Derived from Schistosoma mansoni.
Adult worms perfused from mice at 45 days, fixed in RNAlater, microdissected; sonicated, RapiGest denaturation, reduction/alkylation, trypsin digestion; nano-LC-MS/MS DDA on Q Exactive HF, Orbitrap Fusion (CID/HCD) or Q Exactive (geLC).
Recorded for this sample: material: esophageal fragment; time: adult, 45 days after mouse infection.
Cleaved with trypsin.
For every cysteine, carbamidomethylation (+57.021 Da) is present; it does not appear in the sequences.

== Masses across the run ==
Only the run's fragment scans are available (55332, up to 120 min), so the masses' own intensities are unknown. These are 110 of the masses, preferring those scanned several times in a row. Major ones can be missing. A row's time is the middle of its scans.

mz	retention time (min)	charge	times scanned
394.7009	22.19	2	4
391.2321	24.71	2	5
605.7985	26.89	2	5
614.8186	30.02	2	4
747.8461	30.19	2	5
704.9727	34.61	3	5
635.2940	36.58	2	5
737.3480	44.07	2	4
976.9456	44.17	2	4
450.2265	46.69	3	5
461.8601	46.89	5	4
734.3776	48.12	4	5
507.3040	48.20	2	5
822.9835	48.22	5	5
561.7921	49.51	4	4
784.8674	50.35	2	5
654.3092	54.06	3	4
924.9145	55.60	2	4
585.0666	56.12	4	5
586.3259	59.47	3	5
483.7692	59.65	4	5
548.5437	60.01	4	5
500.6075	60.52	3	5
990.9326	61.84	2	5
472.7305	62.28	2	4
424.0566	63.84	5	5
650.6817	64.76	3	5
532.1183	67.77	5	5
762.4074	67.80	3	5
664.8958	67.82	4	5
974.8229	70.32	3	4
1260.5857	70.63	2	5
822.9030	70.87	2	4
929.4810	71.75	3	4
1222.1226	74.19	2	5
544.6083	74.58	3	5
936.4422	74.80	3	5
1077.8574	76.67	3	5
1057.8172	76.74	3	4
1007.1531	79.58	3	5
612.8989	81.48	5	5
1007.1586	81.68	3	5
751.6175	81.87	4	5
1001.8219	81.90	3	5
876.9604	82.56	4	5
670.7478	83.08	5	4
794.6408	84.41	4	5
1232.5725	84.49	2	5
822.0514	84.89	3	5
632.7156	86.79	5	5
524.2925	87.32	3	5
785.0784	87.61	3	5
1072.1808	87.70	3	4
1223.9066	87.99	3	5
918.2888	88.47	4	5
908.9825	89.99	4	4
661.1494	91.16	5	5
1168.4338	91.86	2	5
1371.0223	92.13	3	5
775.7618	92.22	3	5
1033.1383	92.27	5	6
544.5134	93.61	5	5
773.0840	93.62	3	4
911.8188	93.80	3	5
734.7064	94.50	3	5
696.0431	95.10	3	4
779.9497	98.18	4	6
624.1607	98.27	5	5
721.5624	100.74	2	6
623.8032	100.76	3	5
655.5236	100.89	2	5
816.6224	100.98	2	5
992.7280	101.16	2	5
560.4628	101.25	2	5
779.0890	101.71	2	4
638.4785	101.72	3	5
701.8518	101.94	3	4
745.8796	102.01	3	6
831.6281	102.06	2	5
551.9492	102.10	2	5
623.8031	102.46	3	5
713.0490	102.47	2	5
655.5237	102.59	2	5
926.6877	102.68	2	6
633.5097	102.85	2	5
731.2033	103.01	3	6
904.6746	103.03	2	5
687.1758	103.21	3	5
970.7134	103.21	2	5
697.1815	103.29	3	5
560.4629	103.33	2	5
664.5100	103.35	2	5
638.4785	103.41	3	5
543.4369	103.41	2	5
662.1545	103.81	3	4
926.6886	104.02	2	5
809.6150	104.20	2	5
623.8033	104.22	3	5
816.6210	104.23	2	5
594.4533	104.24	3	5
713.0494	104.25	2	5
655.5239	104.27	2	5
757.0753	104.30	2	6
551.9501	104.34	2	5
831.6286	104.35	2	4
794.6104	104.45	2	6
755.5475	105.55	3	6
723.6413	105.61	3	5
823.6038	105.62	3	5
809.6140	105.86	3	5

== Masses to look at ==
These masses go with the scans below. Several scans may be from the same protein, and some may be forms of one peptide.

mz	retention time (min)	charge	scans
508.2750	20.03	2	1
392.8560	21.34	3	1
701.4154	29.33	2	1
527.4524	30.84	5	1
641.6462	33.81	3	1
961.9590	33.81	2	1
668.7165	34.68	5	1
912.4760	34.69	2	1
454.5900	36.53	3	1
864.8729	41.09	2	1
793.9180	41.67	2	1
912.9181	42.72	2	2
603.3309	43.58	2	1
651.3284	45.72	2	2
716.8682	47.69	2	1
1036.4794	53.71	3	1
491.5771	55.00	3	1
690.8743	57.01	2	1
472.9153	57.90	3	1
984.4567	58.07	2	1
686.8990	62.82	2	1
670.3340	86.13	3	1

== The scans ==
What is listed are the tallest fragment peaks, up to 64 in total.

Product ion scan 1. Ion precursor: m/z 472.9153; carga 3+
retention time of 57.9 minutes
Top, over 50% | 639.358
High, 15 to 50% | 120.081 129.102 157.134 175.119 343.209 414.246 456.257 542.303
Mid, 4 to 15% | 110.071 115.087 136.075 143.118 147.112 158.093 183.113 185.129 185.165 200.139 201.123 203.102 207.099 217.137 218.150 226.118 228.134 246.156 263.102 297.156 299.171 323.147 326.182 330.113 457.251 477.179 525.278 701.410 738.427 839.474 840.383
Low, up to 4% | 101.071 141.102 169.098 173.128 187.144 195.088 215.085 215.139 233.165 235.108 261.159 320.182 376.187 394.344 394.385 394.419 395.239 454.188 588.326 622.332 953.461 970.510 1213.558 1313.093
Top candidate: ALFDMTVPQAPAR
P(correct): 99%
Protein: Putative p30 dbc protein (G4VSY1)
Ion assignments: 175.12 y1; 246.16 y2; 343.21 y3; 414.25 y4; 542.30 y5; 639.36 y6; 320.18 y6^2+; 738.43 y7; 839.47 y8; 970.51 y9; 185.13 b2; 158.09 y1-NH3; 326.18 y3-NH3; 525.28 y5-NH3; 622.33 y6-NH3; 157.13 a2; 141.10 int AP-CO; 169.10 int AP; 173.13 int TV-CO; 183.11 int TV-H2O; 201.12 int TV; 226.12 int PQ; 233.17 int LF-CO; 235.11 int FD-CO; 261.16 int LF; 263.10 int FD; 297.16 int PQA; 376.19 int LFD; 101.07 Imm-Q; 120.08 Imm-F
Looks chimeric with: GHQMPAAFLVVASGLDKHGLDAK, 5+, precursor 473.25. Ions: 147.11 y1; 195.09 b2; 218.15 y2; 323.15 b3; 454.19 b4; 840.38 b8; 953.46 b9

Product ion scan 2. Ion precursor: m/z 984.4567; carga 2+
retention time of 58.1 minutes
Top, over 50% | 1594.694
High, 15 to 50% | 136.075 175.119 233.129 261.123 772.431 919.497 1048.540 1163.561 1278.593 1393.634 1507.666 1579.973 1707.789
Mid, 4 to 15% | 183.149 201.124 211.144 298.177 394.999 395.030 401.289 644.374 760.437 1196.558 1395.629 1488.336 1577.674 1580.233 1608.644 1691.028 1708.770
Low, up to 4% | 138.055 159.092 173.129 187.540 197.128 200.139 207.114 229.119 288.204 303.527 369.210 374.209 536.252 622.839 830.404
Top candidate: YPLSNDDDEFQNELIR
P(correct): 99%
Protein: peptidylamidoglycolate lyase (C0L926)
Ion assignments: 175.12 y1; 288.20 y2; 401.29 y3; 644.37 y5; 772.43 y6; 919.50 y7; 1048.54 y8; 1163.56 y9; 1278.59 y10; 1393.63 y11; 1507.67 y12; 1594.69 y13; 1707.79 y14; 261.12 b2; 374.21 b3; 1577.67 y13-NH3; 233.13 a2; 173.13 int LS-CO; 183.15 int PL-CO; 201.12 int LS; 211.14 int PL; 298.18 int PLS; 136.08 Imm-Y

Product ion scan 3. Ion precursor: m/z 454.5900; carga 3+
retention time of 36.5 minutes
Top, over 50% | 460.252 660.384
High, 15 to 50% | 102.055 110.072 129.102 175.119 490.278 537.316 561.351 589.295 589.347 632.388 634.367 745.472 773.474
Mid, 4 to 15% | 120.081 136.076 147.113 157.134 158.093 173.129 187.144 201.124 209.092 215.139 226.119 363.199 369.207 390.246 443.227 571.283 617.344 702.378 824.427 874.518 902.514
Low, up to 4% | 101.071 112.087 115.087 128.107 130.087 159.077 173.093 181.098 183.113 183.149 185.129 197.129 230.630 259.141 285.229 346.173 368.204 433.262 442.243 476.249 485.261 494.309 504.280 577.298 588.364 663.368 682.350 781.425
Top candidate: RIYGVAIEPSTR
P(correct): 99%
Protein: peptidylamidoglycolate lyase (C0L926)
Ion assignments: 175.12 y1; 363.20 y3; 460.25 y4; 230.63 y4^2+; 589.30 y5; 702.38 y6; 490.28 b4; 589.35 b5; 660.38 b6; 773.47 b7; 902.51 b8; 158.09 y1-NH3; 259.14 y2-NH3; 346.17 y3-NH3; 442.24 y4-H2O; 443.23 y4-NH3; 571.28 y5-H2O; 561.35 a5; 632.39 a6; 745.47 a7; 874.52 a8; 157.13 int AI-CO; 185.13 int AI; 102.06 Imm-E; 112.09 Imm-R-NH3; 136.08 Imm-Y

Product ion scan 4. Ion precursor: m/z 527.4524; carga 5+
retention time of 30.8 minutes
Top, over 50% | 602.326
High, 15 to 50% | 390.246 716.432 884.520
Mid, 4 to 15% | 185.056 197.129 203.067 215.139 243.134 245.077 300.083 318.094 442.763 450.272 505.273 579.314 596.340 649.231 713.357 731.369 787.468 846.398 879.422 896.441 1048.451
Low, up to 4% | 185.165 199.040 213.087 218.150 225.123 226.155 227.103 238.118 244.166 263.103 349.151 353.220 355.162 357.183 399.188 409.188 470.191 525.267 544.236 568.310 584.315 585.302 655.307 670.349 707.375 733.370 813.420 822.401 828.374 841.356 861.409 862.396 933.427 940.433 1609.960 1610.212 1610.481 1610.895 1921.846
Top candidate: EIKPEQDGKLENGFDSDEPDSKR
P(correct): 90%
Protein: Putative p30 dbc protein (G4VSY1)
Ion assignments: 390.25 y3; 505.27 y4; 602.33 y5; 731.37 y6; 846.40 y7; 933.43 y8; 1048.45 y9; 243.13 b2; 584.32 y5-H2O; 585.30 y5-NH3; 713.36 y6-H2O; 357.18 y6-H2O^2+; 225.12 b2-H2O; 353.22 b3-H2O; 450.27 b4-H2O; 579.31 b5-H2O; 707.38 b6-H2O; 822.40 b7-H2O; 879.42 b8-H2O; 215.14 a2; 185.06 int DS-H2O; 203.07 int DS; 213.09 int PD; 226.16 int KP; 227.10 int PE; 245.08 int DE; 263.10 int FD; 300.08 int DSD-H2O; 318.09 int DSD; 355.16 int PEQ; 470.19 int PEQD; 655.31 int PEQDGK

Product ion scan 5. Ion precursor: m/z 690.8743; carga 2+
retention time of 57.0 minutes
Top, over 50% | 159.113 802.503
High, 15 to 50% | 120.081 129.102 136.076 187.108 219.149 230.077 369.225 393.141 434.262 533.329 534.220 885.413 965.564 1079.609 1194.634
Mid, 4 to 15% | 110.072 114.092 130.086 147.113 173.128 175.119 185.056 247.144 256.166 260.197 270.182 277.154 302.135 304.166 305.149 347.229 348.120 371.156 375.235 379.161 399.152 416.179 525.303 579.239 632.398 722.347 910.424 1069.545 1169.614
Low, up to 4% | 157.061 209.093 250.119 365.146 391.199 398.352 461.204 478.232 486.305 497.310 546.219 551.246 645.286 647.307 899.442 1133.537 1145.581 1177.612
Top candidate: SVDNYLGVVSSIK
P(correct): 99%
Protein: peptidylamidoglycolate lyase (C0L926)
Ion assignments: 147.11 y1; 260.20 y2; 347.23 y3; 434.26 y4; 533.33 y5; 632.40 y6; 802.50 y8; 965.56 y9; 1079.61 y10; 1194.63 y11; 187.11 b2; 302.14 b3; 416.18 b4; 579.24 b5; 129.10 y1-H2O; 130.09 y1-NH3; 1177.61 y11-NH3; 399.15 b4-NH3; 159.11 a2; 551.25 a5; 230.08 int DN; 256.17 int GVV; 270.18 int LGV; 277.15 int YL; 391.20 int NYL; 393.14 int DNY; 136.08 Imm-Y

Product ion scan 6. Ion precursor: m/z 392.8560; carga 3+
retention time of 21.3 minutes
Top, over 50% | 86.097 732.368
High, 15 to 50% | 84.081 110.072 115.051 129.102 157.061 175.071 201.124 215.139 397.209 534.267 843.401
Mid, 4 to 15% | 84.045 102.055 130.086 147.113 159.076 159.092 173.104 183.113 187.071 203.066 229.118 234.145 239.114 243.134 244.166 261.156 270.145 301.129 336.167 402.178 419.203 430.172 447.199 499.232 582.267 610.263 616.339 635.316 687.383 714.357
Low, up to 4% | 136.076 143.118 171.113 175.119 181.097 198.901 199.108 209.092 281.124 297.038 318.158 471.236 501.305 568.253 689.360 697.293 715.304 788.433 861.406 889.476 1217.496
Top candidate: SDIEPTHYSK
P(correct): 99%
Protein: Putative p30 dbc protein (G4VSY1)
Ion assignments: 147.11 y1; 234.15 y2; 397.21 y3; 199.11 y3^2+; 534.27 y4; 635.32 y5; 318.16 y5^2+; 732.37 y6; 861.41 y7; 203.07 b2; 129.10 y1-H2O; 130.09 y1-NH3; 714.36 y6-H2O; 843.40 y7-H2O; 175.07 a2; 201.12 int DI-CO; 215.14 int IE-CO; 229.12 int DI; 239.11 int TH; 243.13 int IE; 301.13 int HY; 336.17 int PTH; 402.18 int THY; 499.23 int PTHY; 84.05 Imm-E-H2O; 84.08 Imm-K-NH3; 86.10 Imm-L/I; 102.06 Imm-E; 110.07 Imm-H; 136.08 Imm-Y

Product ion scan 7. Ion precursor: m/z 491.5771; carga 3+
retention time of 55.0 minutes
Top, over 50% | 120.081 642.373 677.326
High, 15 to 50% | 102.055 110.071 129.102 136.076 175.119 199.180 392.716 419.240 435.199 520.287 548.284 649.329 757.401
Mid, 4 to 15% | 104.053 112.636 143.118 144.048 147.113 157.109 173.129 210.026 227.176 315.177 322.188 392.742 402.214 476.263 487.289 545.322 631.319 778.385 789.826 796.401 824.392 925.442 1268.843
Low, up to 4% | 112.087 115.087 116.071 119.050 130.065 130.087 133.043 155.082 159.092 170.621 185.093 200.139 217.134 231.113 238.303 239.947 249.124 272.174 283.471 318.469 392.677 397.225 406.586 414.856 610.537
Top candidate: RYDLEFETPFR
P(correct): 99%
Protein: FACT complex subunit (A0A5K4F3N8)
Ion assignments: 175.12 y1; 322.19 y2; 419.24 y3; 520.29 y4; 649.33 y5; 796.40 y6; 925.44 y7; 435.20 b3; 548.28 b4; 677.33 b5; 824.39 b6; 157.11 y1-H2O; 402.21 y3-NH3; 631.32 y5-H2O; 778.39 y6-H2O; 102.06 Imm-E; 112.09 Imm-R-NH3; 120.08 Imm-F; 136.08 Imm-Y

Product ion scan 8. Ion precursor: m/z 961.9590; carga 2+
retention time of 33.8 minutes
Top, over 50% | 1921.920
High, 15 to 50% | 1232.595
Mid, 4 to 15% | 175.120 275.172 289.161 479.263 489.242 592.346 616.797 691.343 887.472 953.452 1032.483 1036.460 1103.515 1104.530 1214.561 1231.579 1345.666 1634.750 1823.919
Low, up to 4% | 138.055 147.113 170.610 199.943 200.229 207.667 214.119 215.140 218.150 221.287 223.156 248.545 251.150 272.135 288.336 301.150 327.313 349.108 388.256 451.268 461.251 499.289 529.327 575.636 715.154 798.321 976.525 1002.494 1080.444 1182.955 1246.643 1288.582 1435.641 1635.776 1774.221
Top candidate: VNSFKDTEDELRAENR
P(correct): 90%
Protein: Putative p30 dbc protein (G4VSY1)
Ion assignments: 175.12 y1; 289.16 y2; 489.24 y4; 887.47 y7; 1002.49 y8; 1232.60 y10; 616.80 y10^2+; 214.12 b2; 301.15 b3; 691.34 b6; 1036.46 b9; 272.14 y2-NH3; 953.45 precursor-NH3^2+

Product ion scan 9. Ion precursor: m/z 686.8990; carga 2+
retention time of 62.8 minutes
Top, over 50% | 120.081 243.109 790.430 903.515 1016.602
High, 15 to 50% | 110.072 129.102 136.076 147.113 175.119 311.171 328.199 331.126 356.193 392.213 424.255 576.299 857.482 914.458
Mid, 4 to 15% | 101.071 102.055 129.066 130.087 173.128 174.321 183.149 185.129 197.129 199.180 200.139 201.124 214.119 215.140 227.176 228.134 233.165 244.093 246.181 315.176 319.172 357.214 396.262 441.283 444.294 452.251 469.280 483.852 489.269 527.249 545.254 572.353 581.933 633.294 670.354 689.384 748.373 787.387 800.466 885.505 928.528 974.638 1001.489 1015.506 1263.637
Top candidate: AGNILLTLSNEVK picked at isotope +1
P(correct): 99%
Protein: LOK-like protein kinase (A0A5K4FBA9)
Ion assignments: 147.11 y1; 246.18 y2; 489.27 y4; 576.30 y5; 689.38 y6; 790.43 y7; 903.52 y8; 1016.60 y9; 129.07 b2; 243.11 b3; 356.19 b4; 469.28 b5; 129.10 y1-H2O; 130.09 y1-NH3; 357.21 y3-H2O; 885.51 y8-H2O; 452.25 b5-NH3; 101.07 a2; 328.20 a4; 441.28 a5; 173.13 int LS-CO; 197.13 int LT-H2O; 199.18 int IL-CO; 200.14 int NI-CO; 201.12 int LS; 215.14 int LT; 227.18 int IL; 228.13 int NI; 244.09 int NE; 331.13 int SNE; 102.06 Imm-E

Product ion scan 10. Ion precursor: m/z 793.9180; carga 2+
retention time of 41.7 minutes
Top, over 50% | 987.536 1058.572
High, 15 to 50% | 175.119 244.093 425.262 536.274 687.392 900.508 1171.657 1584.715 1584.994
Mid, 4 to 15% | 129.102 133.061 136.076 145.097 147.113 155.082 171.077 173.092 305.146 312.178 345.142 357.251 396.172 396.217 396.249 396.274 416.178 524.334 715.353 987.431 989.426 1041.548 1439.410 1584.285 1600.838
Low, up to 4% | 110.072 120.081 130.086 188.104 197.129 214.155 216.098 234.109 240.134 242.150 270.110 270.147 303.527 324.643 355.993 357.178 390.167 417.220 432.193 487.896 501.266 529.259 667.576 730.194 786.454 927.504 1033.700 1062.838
Top candidate: ATDQLASNVYVLHR
P(correct): 99%
Protein: peptidylamidoglycolate lyase (C0L926)
Ion assignments: 175.12 y1; 312.18 y2; 425.26 y3; 524.33 y4; 687.39 y5; 786.45 y6; 900.51 y7; 987.54 y8; 1058.57 y9; 1171.66 y10; 173.09 b2; 416.18 b4; 529.26 b5; 1041.55 y9-NH3; 155.08 b2-H2O; 270.11 b3-H2O; 145.10 a2; 501.27 a5; 214.16 int QL-CO; 216.10 int DQ-CO; 242.15 int QL; 244.09 int DQ; 345.14 int TDQ; 357.18 int DQL; 110.07 Imm-H; 136.08 Imm-Y

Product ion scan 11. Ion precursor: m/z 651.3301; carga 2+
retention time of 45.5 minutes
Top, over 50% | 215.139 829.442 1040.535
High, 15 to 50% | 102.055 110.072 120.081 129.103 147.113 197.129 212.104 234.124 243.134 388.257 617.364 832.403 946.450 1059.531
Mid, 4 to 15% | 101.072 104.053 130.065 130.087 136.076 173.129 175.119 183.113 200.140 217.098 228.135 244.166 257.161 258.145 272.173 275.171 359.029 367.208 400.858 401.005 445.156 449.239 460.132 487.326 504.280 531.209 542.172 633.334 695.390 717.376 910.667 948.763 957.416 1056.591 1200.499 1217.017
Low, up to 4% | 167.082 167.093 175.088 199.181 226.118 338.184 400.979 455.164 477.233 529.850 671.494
Top candidate: ELLNDDDVLQK
P(correct): 90%
Protein: Serine/threonine-protein phosphatase 6 regulatory subunit 3 (A0A5K4EUE4)
Ion assignments: 147.11 y1; 275.17 y2; 388.26 y3; 487.33 y4; 717.38 y6; 832.40 y7; 946.45 y8; 1059.53 y9; 243.13 b2; 129.10 y1-H2O; 130.09 y1-NH3; 257.16 y2-H2O; 258.15 y2-NH3; 102.06 a1; 215.14 a2; 445.16 int DDDV; 460.13 int NDDD; 101.07 Imm-Q

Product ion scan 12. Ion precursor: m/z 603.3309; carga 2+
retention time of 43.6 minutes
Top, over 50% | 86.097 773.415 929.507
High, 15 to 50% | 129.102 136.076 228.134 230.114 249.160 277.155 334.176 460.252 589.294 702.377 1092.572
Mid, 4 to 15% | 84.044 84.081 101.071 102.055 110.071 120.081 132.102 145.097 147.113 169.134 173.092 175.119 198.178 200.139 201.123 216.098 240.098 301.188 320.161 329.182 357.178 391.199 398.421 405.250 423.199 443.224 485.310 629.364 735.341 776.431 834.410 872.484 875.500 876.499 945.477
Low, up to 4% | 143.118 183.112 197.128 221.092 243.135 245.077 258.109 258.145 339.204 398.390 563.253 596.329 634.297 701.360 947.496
Compared with scan 3, the neutral mass is about 156.10 Da lighter. Shared peaks include that scan's y1, y4, y5 and y6. Shifted by that mass: that scan's b4 to 334.18 (b3 here).
Top candidate: IYGVAIEPSTR
P(correct): 99%
Protein: peptidylamidoglycolate lyase (C0L926)
Ion assignments: 175.12 y1; 460.25 y4; 589.29 y5; 702.38 y6; 773.42 y7; 872.48 y8; 929.51 y9; 1092.57 y10; 277.16 b2; 334.18 b3; 443.22 y4-NH3; 249.16 a2; 221.09 int YG; 228.13 int GVA; 243.14 int IE; 320.16 int YGV; 391.20 int YGVA; 84.04 Imm-E-H2O; 86.10 Imm-L/I; 102.06 Imm-E; 136.08 Imm-Y
Looks chimeric with: TAGVVFGSPIQK, 2+, precursor 602.34. Ions: 147.11 y1; 173.09 b2; 230.11 b3; 329.18 b4; 485.31 y4; 629.36 y6; 776.43 y7; 875.50 y8

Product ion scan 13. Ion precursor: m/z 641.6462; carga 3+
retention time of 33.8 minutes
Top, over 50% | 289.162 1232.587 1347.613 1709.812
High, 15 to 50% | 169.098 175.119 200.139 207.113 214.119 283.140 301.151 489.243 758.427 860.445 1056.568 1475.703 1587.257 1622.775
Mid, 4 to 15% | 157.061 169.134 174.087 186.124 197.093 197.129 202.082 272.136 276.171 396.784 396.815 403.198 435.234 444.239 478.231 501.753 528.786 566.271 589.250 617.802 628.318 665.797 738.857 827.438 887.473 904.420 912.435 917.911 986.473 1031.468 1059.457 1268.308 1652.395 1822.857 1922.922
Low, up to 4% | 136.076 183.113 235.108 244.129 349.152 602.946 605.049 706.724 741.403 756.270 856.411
Same neutral mass as scan 8, at another charge and at about the same time. Shared peaks include that scan's b2, b3, y1, y2, y4, y7 and y10.
Top candidate: VNSFKDTEDELRAENR
P(correct): 99%
Protein: Putative p30 dbc protein (G4VSY1)
Ion assignments: 175.12 y1; 289.16 y2; 489.24 y4; 758.43 y6; 887.47 y7; 444.24 y7^2+; 501.75 y8^2+; 566.27 y9^2+; 1232.59 y10; 1347.61 y11; 1475.70 y12; 1622.78 y13; 1709.81 y14; 912.44 y15^2+; 214.12 b2; 301.15 b3; 272.14 y2-NH3; 628.32 y5-NH3; 741.40 y6-NH3; 435.23 y7-H2O^2+; 665.80 y11-NH3^2+; 197.09 b2-NH3; 283.14 b3-H2O; 186.12 a2; 1922.92 precursor; 174.09 int NS-CO; 202.08 int NS; 207.11 int SF-CO; 235.11 int SF; 244.13 int KD; 276.17 int FK; 349.15 int NSF; 478.23 int SFKD

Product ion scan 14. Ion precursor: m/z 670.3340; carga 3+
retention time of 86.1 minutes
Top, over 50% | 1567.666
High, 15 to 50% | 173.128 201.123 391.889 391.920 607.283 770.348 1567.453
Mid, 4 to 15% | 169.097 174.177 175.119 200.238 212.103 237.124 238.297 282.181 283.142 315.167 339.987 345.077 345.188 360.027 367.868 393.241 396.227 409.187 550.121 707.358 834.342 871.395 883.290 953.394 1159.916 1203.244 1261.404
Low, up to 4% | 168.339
Top candidate: TVNPALLFAFTYFDM(+15.99)SR
P(correct): 90%
Protein: Putative p30 dbc protein (G4VSY1)
Ion assignments: 175.12 y1; 409.19 y3; 834.34 y6; 201.12 b2; 315.17 b3; 345.19 y3-CH4SO; 607.28 y5-CH4SO; 770.35 y6-CH4SO; 871.40 y7-CH4SO; 173.13 a2; 282.18 int PAL; 283.14 int NPA; 396.23 int NPAL

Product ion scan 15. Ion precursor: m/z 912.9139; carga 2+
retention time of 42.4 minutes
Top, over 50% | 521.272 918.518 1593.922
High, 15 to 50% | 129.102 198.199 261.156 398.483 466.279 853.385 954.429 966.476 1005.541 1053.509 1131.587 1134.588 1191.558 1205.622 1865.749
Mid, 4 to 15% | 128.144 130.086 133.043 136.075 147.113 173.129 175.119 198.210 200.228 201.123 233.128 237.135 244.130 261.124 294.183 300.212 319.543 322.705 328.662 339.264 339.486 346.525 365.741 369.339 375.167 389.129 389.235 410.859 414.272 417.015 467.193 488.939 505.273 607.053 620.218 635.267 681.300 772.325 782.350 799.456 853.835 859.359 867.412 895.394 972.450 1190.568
Top candidate: TGFDDVHSIATCPYNK
P(correct): 99%
Protein: peptidylamidoglycolate lyase (C0L926)
Ion assignments: 147.11 y1; 261.16 y2; 521.27 y4; 681.30 y5; 782.35 y6; 853.39 y7; 966.48 y8; 1053.51 y9; 1190.57 y10; 635.27 b6; 772.33 b7; 859.36 b8; 972.45 b9; 129.10 y1-H2O; 130.09 y1-NH3; 244.13 y2-NH3; 954.43 b9-H2O; 375.17 int PYN; 133.04 Imm-C(cam); 136.08 Imm-Y

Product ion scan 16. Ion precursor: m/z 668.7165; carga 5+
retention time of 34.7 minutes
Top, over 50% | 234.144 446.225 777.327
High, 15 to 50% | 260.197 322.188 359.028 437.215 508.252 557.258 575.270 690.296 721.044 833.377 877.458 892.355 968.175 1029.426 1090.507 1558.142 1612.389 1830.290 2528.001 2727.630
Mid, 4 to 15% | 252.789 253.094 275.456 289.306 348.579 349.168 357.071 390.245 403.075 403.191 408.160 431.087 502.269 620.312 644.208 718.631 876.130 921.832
Top candidate: AIHDAPEKEIKPEQDGKLEN(+0.98)GFDSDEPDSK
P(correct): 85%
Protein: Putative p30 dbc protein (G4VSY1)
Ion assignments: 234.14 y2; 446.23 y4; 575.27 y5; 690.30 y6; 777.33 y7; 892.36 y8; 322.19 b3; 437.22 b4; 508.25 b5; 557.26 y5-H2O; 253.09 int HD

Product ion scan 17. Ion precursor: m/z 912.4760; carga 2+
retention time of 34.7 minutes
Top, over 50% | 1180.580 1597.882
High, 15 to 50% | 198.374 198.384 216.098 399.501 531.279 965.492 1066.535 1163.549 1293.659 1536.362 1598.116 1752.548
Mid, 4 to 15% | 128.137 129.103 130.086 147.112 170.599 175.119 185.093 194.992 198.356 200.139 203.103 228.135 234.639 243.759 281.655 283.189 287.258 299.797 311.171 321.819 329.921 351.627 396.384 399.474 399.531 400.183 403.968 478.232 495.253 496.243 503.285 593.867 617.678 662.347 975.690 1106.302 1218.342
Top candidate: TTTNLINTTTTSNNTVK
P(correct): 90%
Protein: Serine/threonine-protein phosphatase 6 regulatory subunit 3 (A0A5K4EUE4)
Ion assignments: 147.11 y1; 662.35 y6; 965.49 y9; 1066.54 y10; 1180.58 y11; 1293.66 y12; 203.10 b2; 531.28 b5; 129.10 y1-H2O; 130.09 y1-NH3; 1163.55 y11-NH3; 185.09 b2-H2O; 400.18 b4-H2O; 503.29 a5

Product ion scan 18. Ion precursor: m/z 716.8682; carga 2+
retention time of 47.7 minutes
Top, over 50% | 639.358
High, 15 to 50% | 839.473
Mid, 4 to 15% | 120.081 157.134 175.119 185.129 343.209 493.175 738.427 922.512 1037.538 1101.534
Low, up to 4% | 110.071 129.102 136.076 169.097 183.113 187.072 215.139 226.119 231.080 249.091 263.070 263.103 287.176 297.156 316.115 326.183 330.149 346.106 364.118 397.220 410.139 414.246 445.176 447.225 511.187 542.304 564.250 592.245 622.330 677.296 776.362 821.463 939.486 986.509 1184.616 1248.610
Against scan 1, this peptide measures about 16.00 Da heavier. The peaks in common include scan 1's b2, y1, y3, y4, y5, y6, y7 and y8. Moved by the same mass: that scan's y9 to 986.51.
Top candidate: ALFDM(+15.99)TVPQAPAR
P(correct): 99%
Protein: Putative p30 dbc protein (G4VSY1)
Ion assignments: 175.12 y1; 343.21 y3; 414.25 y4; 542.30 y5; 639.36 y6; 738.43 y7; 839.47 y8; 986.51 y9; 1101.53 y10; 1248.61 y11; 185.13 b2; 447.23 b4; 326.18 y3-NH3; 397.22 y4-NH3; 622.33 y6-NH3; 821.46 y8-H2O; 922.51 y9-CH4SO; 1037.54 y10-CH4SO; 677.30 b6-H2O; 776.36 b7-H2O; 157.13 a2; 169.10 int AP; 226.12 int PQ; 231.08 int M(+15.99)T-H2O; 249.09 int M(+15.99)T; 263.07 int DM(+15.99); 263.10 int FD; 297.16 int PQA; 346.11 int DM(+15.99)T-H2O; 364.12 int DM(+15.99)T; 410.14 int FDM(+15.99); 511.19 int FDM(+15.99)T; 120.08 Imm-F

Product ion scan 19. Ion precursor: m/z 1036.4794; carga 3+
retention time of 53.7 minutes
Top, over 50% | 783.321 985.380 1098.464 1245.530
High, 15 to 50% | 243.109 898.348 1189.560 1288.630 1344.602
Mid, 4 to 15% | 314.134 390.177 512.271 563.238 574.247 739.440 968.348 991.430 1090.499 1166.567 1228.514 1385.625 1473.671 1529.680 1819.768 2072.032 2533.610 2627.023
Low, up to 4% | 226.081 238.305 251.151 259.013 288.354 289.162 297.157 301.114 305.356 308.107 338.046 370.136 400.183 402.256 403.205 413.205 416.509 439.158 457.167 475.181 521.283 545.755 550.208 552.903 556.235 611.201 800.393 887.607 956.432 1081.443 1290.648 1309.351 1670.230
Top candidate: NQFCKPTDVVVSSNGQVFISDGYCNNR picked at isotope +2
P(correct): 85%
Next best: NQFCKPTDVVVSSN(+0.98)GQVFISDGYCNNR picked at isotope +1, 15%
The 1 Da shift has two readings: isotope or deamidation.
Protein: peptidylamidoglycolate lyase (C0L926)
Ion assignments (first sequence): 289.16 y2; 403.21 y3; 563.24 y4; 783.32 y6; 898.35 y7; 985.38 y8; 1098.46 y9; 1245.53 y10; 1344.60 y11; 1529.68 y13; 243.11 b2; 390.18 b3; 550.21 b4; 991.43 b8; 1090.50 b9; 545.76 b9^2+; 1189.56 b10; 1288.63 b11; 968.35 y8-NH3; 1081.44 y9-NH3; 1228.51 y10-NH3; 226.08 b2-NH3; 308.11 int FC; 314.13 int PTD; 413.21 int PTDV; 512.27 int PTDVV

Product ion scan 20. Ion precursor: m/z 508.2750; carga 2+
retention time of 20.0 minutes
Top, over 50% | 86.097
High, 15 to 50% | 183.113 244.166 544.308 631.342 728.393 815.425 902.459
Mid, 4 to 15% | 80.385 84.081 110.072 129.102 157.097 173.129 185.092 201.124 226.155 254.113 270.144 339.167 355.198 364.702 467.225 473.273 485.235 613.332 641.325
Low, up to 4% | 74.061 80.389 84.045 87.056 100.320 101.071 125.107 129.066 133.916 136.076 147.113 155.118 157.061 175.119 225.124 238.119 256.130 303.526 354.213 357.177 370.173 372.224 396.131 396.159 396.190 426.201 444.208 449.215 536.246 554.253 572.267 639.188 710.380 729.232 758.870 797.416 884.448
Top candidate: ISSPSATQPK
P(correct): 99%
Protein: Putative p30 dbc protein (G4VSY1)
Ion assignments: 147.11 y1; 244.17 y2; 372.22 y3; 473.27 y4; 544.31 y5; 631.34 y6; 728.39 y7; 364.70 y7^2+; 815.43 y8; 902.46 y9; 201.12 b2; 129.10 y1-H2O; 226.16 y2-H2O; 354.21 y3-H2O; 355.20 y3-NH3; 613.33 y6-H2O; 710.38 y7-H2O; 797.42 y8-H2O; 884.45 y9-H2O; 183.11 b2-H2O; 270.14 b3-H2O; 173.13 a2; 157.10 int SP-CO; 185.09 int SP; 238.12 int PSA-H2O; 256.13 int PSA; 357.18 int PSAT; 485.24 int PSATQ; 74.06 Imm-T; 84.05 Imm-Q-NH3; 84.08 Imm-K-NH3; 86.10 Imm-L/I; 101.07 Imm-Q

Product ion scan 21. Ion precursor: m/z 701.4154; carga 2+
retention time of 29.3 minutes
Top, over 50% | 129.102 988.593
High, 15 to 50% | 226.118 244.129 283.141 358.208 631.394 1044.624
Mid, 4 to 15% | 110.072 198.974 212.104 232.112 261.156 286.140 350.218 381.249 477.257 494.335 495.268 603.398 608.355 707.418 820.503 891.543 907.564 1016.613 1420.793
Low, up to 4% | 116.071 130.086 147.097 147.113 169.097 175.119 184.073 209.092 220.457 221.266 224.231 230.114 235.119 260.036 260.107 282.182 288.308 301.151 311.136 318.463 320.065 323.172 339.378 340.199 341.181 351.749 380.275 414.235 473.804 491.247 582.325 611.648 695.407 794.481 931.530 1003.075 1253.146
Top candidate: LGDKPAIVIHPNK
P(correct): 99%
Protein: Putative p30 dbc protein (G4VSY1)
Ion assignments: 147.11 y1; 261.16 y2; 358.21 y3; 495.27 y4; 608.36 y5; 707.42 y6; 820.50 y7; 891.54 y8; 988.59 y9; 286.14 b3; 414.24 b4; 582.33 b6; 695.41 b7; 794.48 b8; 907.56 b9; 1044.62 b10; 129.10 y1-H2O; 130.09 y1-NH3; 244.13 y2-NH3; 340.20 y3-H2O; 341.18 y3-NH3; 477.26 y4-H2O; 169.10 int PA; 212.10 int PN; 235.12 int HP; 282.18 int PAI; 301.15 int GDK; 350.22 int VIH; 381.25 int PAIV; 494.34 int PAIVI; 631.39 int PAIVIH; 110.07 Imm-H

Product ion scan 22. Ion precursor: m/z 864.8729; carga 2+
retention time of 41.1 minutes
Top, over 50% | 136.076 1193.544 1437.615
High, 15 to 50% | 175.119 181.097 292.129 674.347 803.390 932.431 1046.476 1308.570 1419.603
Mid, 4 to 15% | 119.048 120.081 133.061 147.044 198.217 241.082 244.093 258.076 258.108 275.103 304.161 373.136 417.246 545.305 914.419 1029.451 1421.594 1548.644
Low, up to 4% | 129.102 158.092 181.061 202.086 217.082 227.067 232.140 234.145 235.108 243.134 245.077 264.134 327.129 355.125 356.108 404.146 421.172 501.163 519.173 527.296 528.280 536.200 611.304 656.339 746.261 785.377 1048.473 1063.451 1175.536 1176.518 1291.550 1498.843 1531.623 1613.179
Top candidate: YQEDFNEEEQLER
P(correct): 99%
Protein: peptidylamidoglycolate lyase (C0L926)
Ion assignments: 175.12 y1; 304.16 y2; 417.25 y3; 545.31 y4; 674.35 y5; 803.39 y6; 932.43 y7; 1046.48 y8; 1193.54 y9; 1308.57 y10; 1437.62 y11; 292.13 b2; 421.17 b3; 536.20 b4; 158.09 y1-NH3; 527.30 y4-H2O; 528.28 y4-NH3; 656.34 y5-H2O; 785.38 y6-H2O; 914.42 y7-H2O; 1029.45 y8-NH3; 1175.54 y9-H2O; 1176.52 y9-NH3; 1291.55 y10-NH3; 1419.60 y11-H2O; 1548.64 y12-NH3; 275.10 b2-NH3; 404.15 b3-NH3; 519.17 b4-NH3; 264.13 a2; 217.08 int ED-CO; 227.07 int ED-H2O; 243.13 int LE; 244.09 int NE; 245.08 int ED; 258.11 int QE; 355.13 int QED-H2O; 373.14 int QED; 120.08 Imm-F; 136.08 Imm-Y

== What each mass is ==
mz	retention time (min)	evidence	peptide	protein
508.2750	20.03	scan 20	ISSPSATQPK	Putative p30 dbc protein (G4VSY1)
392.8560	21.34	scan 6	SDIEPTHYSK	Putative p30 dbc protein (G4VSY1)
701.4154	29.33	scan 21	LGDKPAIVIHPNK	Putative p30 dbc protein (G4VSY1)
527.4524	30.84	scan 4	EIKPEQDGKLENGFDSDEPDSKR	Putative p30 dbc protein (G4VSY1)
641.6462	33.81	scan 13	VNSFKDTEDELRAENR	Putative p30 dbc protein (G4VSY1)
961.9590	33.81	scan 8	VNSFKDTEDELRAENR	Putative p30 dbc protein (G4VSY1)
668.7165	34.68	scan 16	AIHDAPEKEIKPEQDGKLEN(+0.98)GFDSDEPDSK	Putative p30 dbc protein (G4VSY1)
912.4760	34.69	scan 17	TTTNLINTTTTSNNTVK	Serine/threonine-protein phosphatase 6 regulatory subunit 3 (A0A5K4EUE4)
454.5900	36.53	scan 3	RIYGVAIEPSTR	peptidylamidoglycolate lyase (C0L926)
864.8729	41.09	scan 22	YQEDFNEEEQLER	peptidylamidoglycolate lyase (C0L926)
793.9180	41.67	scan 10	ATDQLASNVYVLHR	peptidylamidoglycolate lyase (C0L926)
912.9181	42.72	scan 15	TGFDDVHSIATCPYNK	peptidylamidoglycolate lyase (C0L926)
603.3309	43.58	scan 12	IYGVAIEPSTR	peptidylamidoglycolate lyase (C0L926)
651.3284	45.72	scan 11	ELLNDDDVLQK	Serine/threonine-protein phosphatase 6 regulatory subunit 3 (A0A5K4EUE4)
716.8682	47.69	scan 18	ALFDM(+15.99)TVPQAPAR	Putative p30 dbc protein (G4VSY1)
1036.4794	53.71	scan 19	NQFCKPTDVVVSSNGQVFISDGYCNNR picked at isotope +2	peptidylamidoglycolate lyase (C0L926)
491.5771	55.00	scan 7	RYDLEFETPFR	FACT complex subunit (A0A5K4F3N8)
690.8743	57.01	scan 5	SVDNYLGVVSSIK	peptidylamidoglycolate lyase (C0L926)
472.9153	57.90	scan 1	ALFDMTVPQAPAR	Putative p30 dbc protein (G4VSY1)
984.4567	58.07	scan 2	YPLSNDDDEFQNELIR	peptidylamidoglycolate lyase (C0L926)
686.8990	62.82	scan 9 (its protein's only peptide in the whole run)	AGNILLTLSNEVK picked at isotope +1	LOK-like protein kinase (A0A5K4FBA9) (rests on one peptide)
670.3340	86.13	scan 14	TVNPALLFAFTYFDM(+15.99)SR	Putative p30 dbc protein (G4VSY1)

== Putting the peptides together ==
- Scans 1, 4, 6, 8, 13, 14, 16, 18, 20 and 21: 8 peptides of Putative p30 dbc protein (G4VSY1). These scans cover residues 395-404, 468-477, 497-509, 563-593, 617-633, 713-725 and 768-783 of its 880 residues.
- Scans 2, 3, 5, 10, 12, 15, 19 and 22: 8 peptides of peptidylamidoglycolate lyase (C0L926). These scans cover residues 26-41, 57-83, 179-205, 288-299, 336-351 and 385-397 of its 412 residues.
- Scans 11 and 17: 2 peptides of Serine/threonine-protein phosphatase 6 regulatory subunit 3 (A0A5K4EUE4). These scans cover residues 25-35 and 710-726 of its 1230 residues.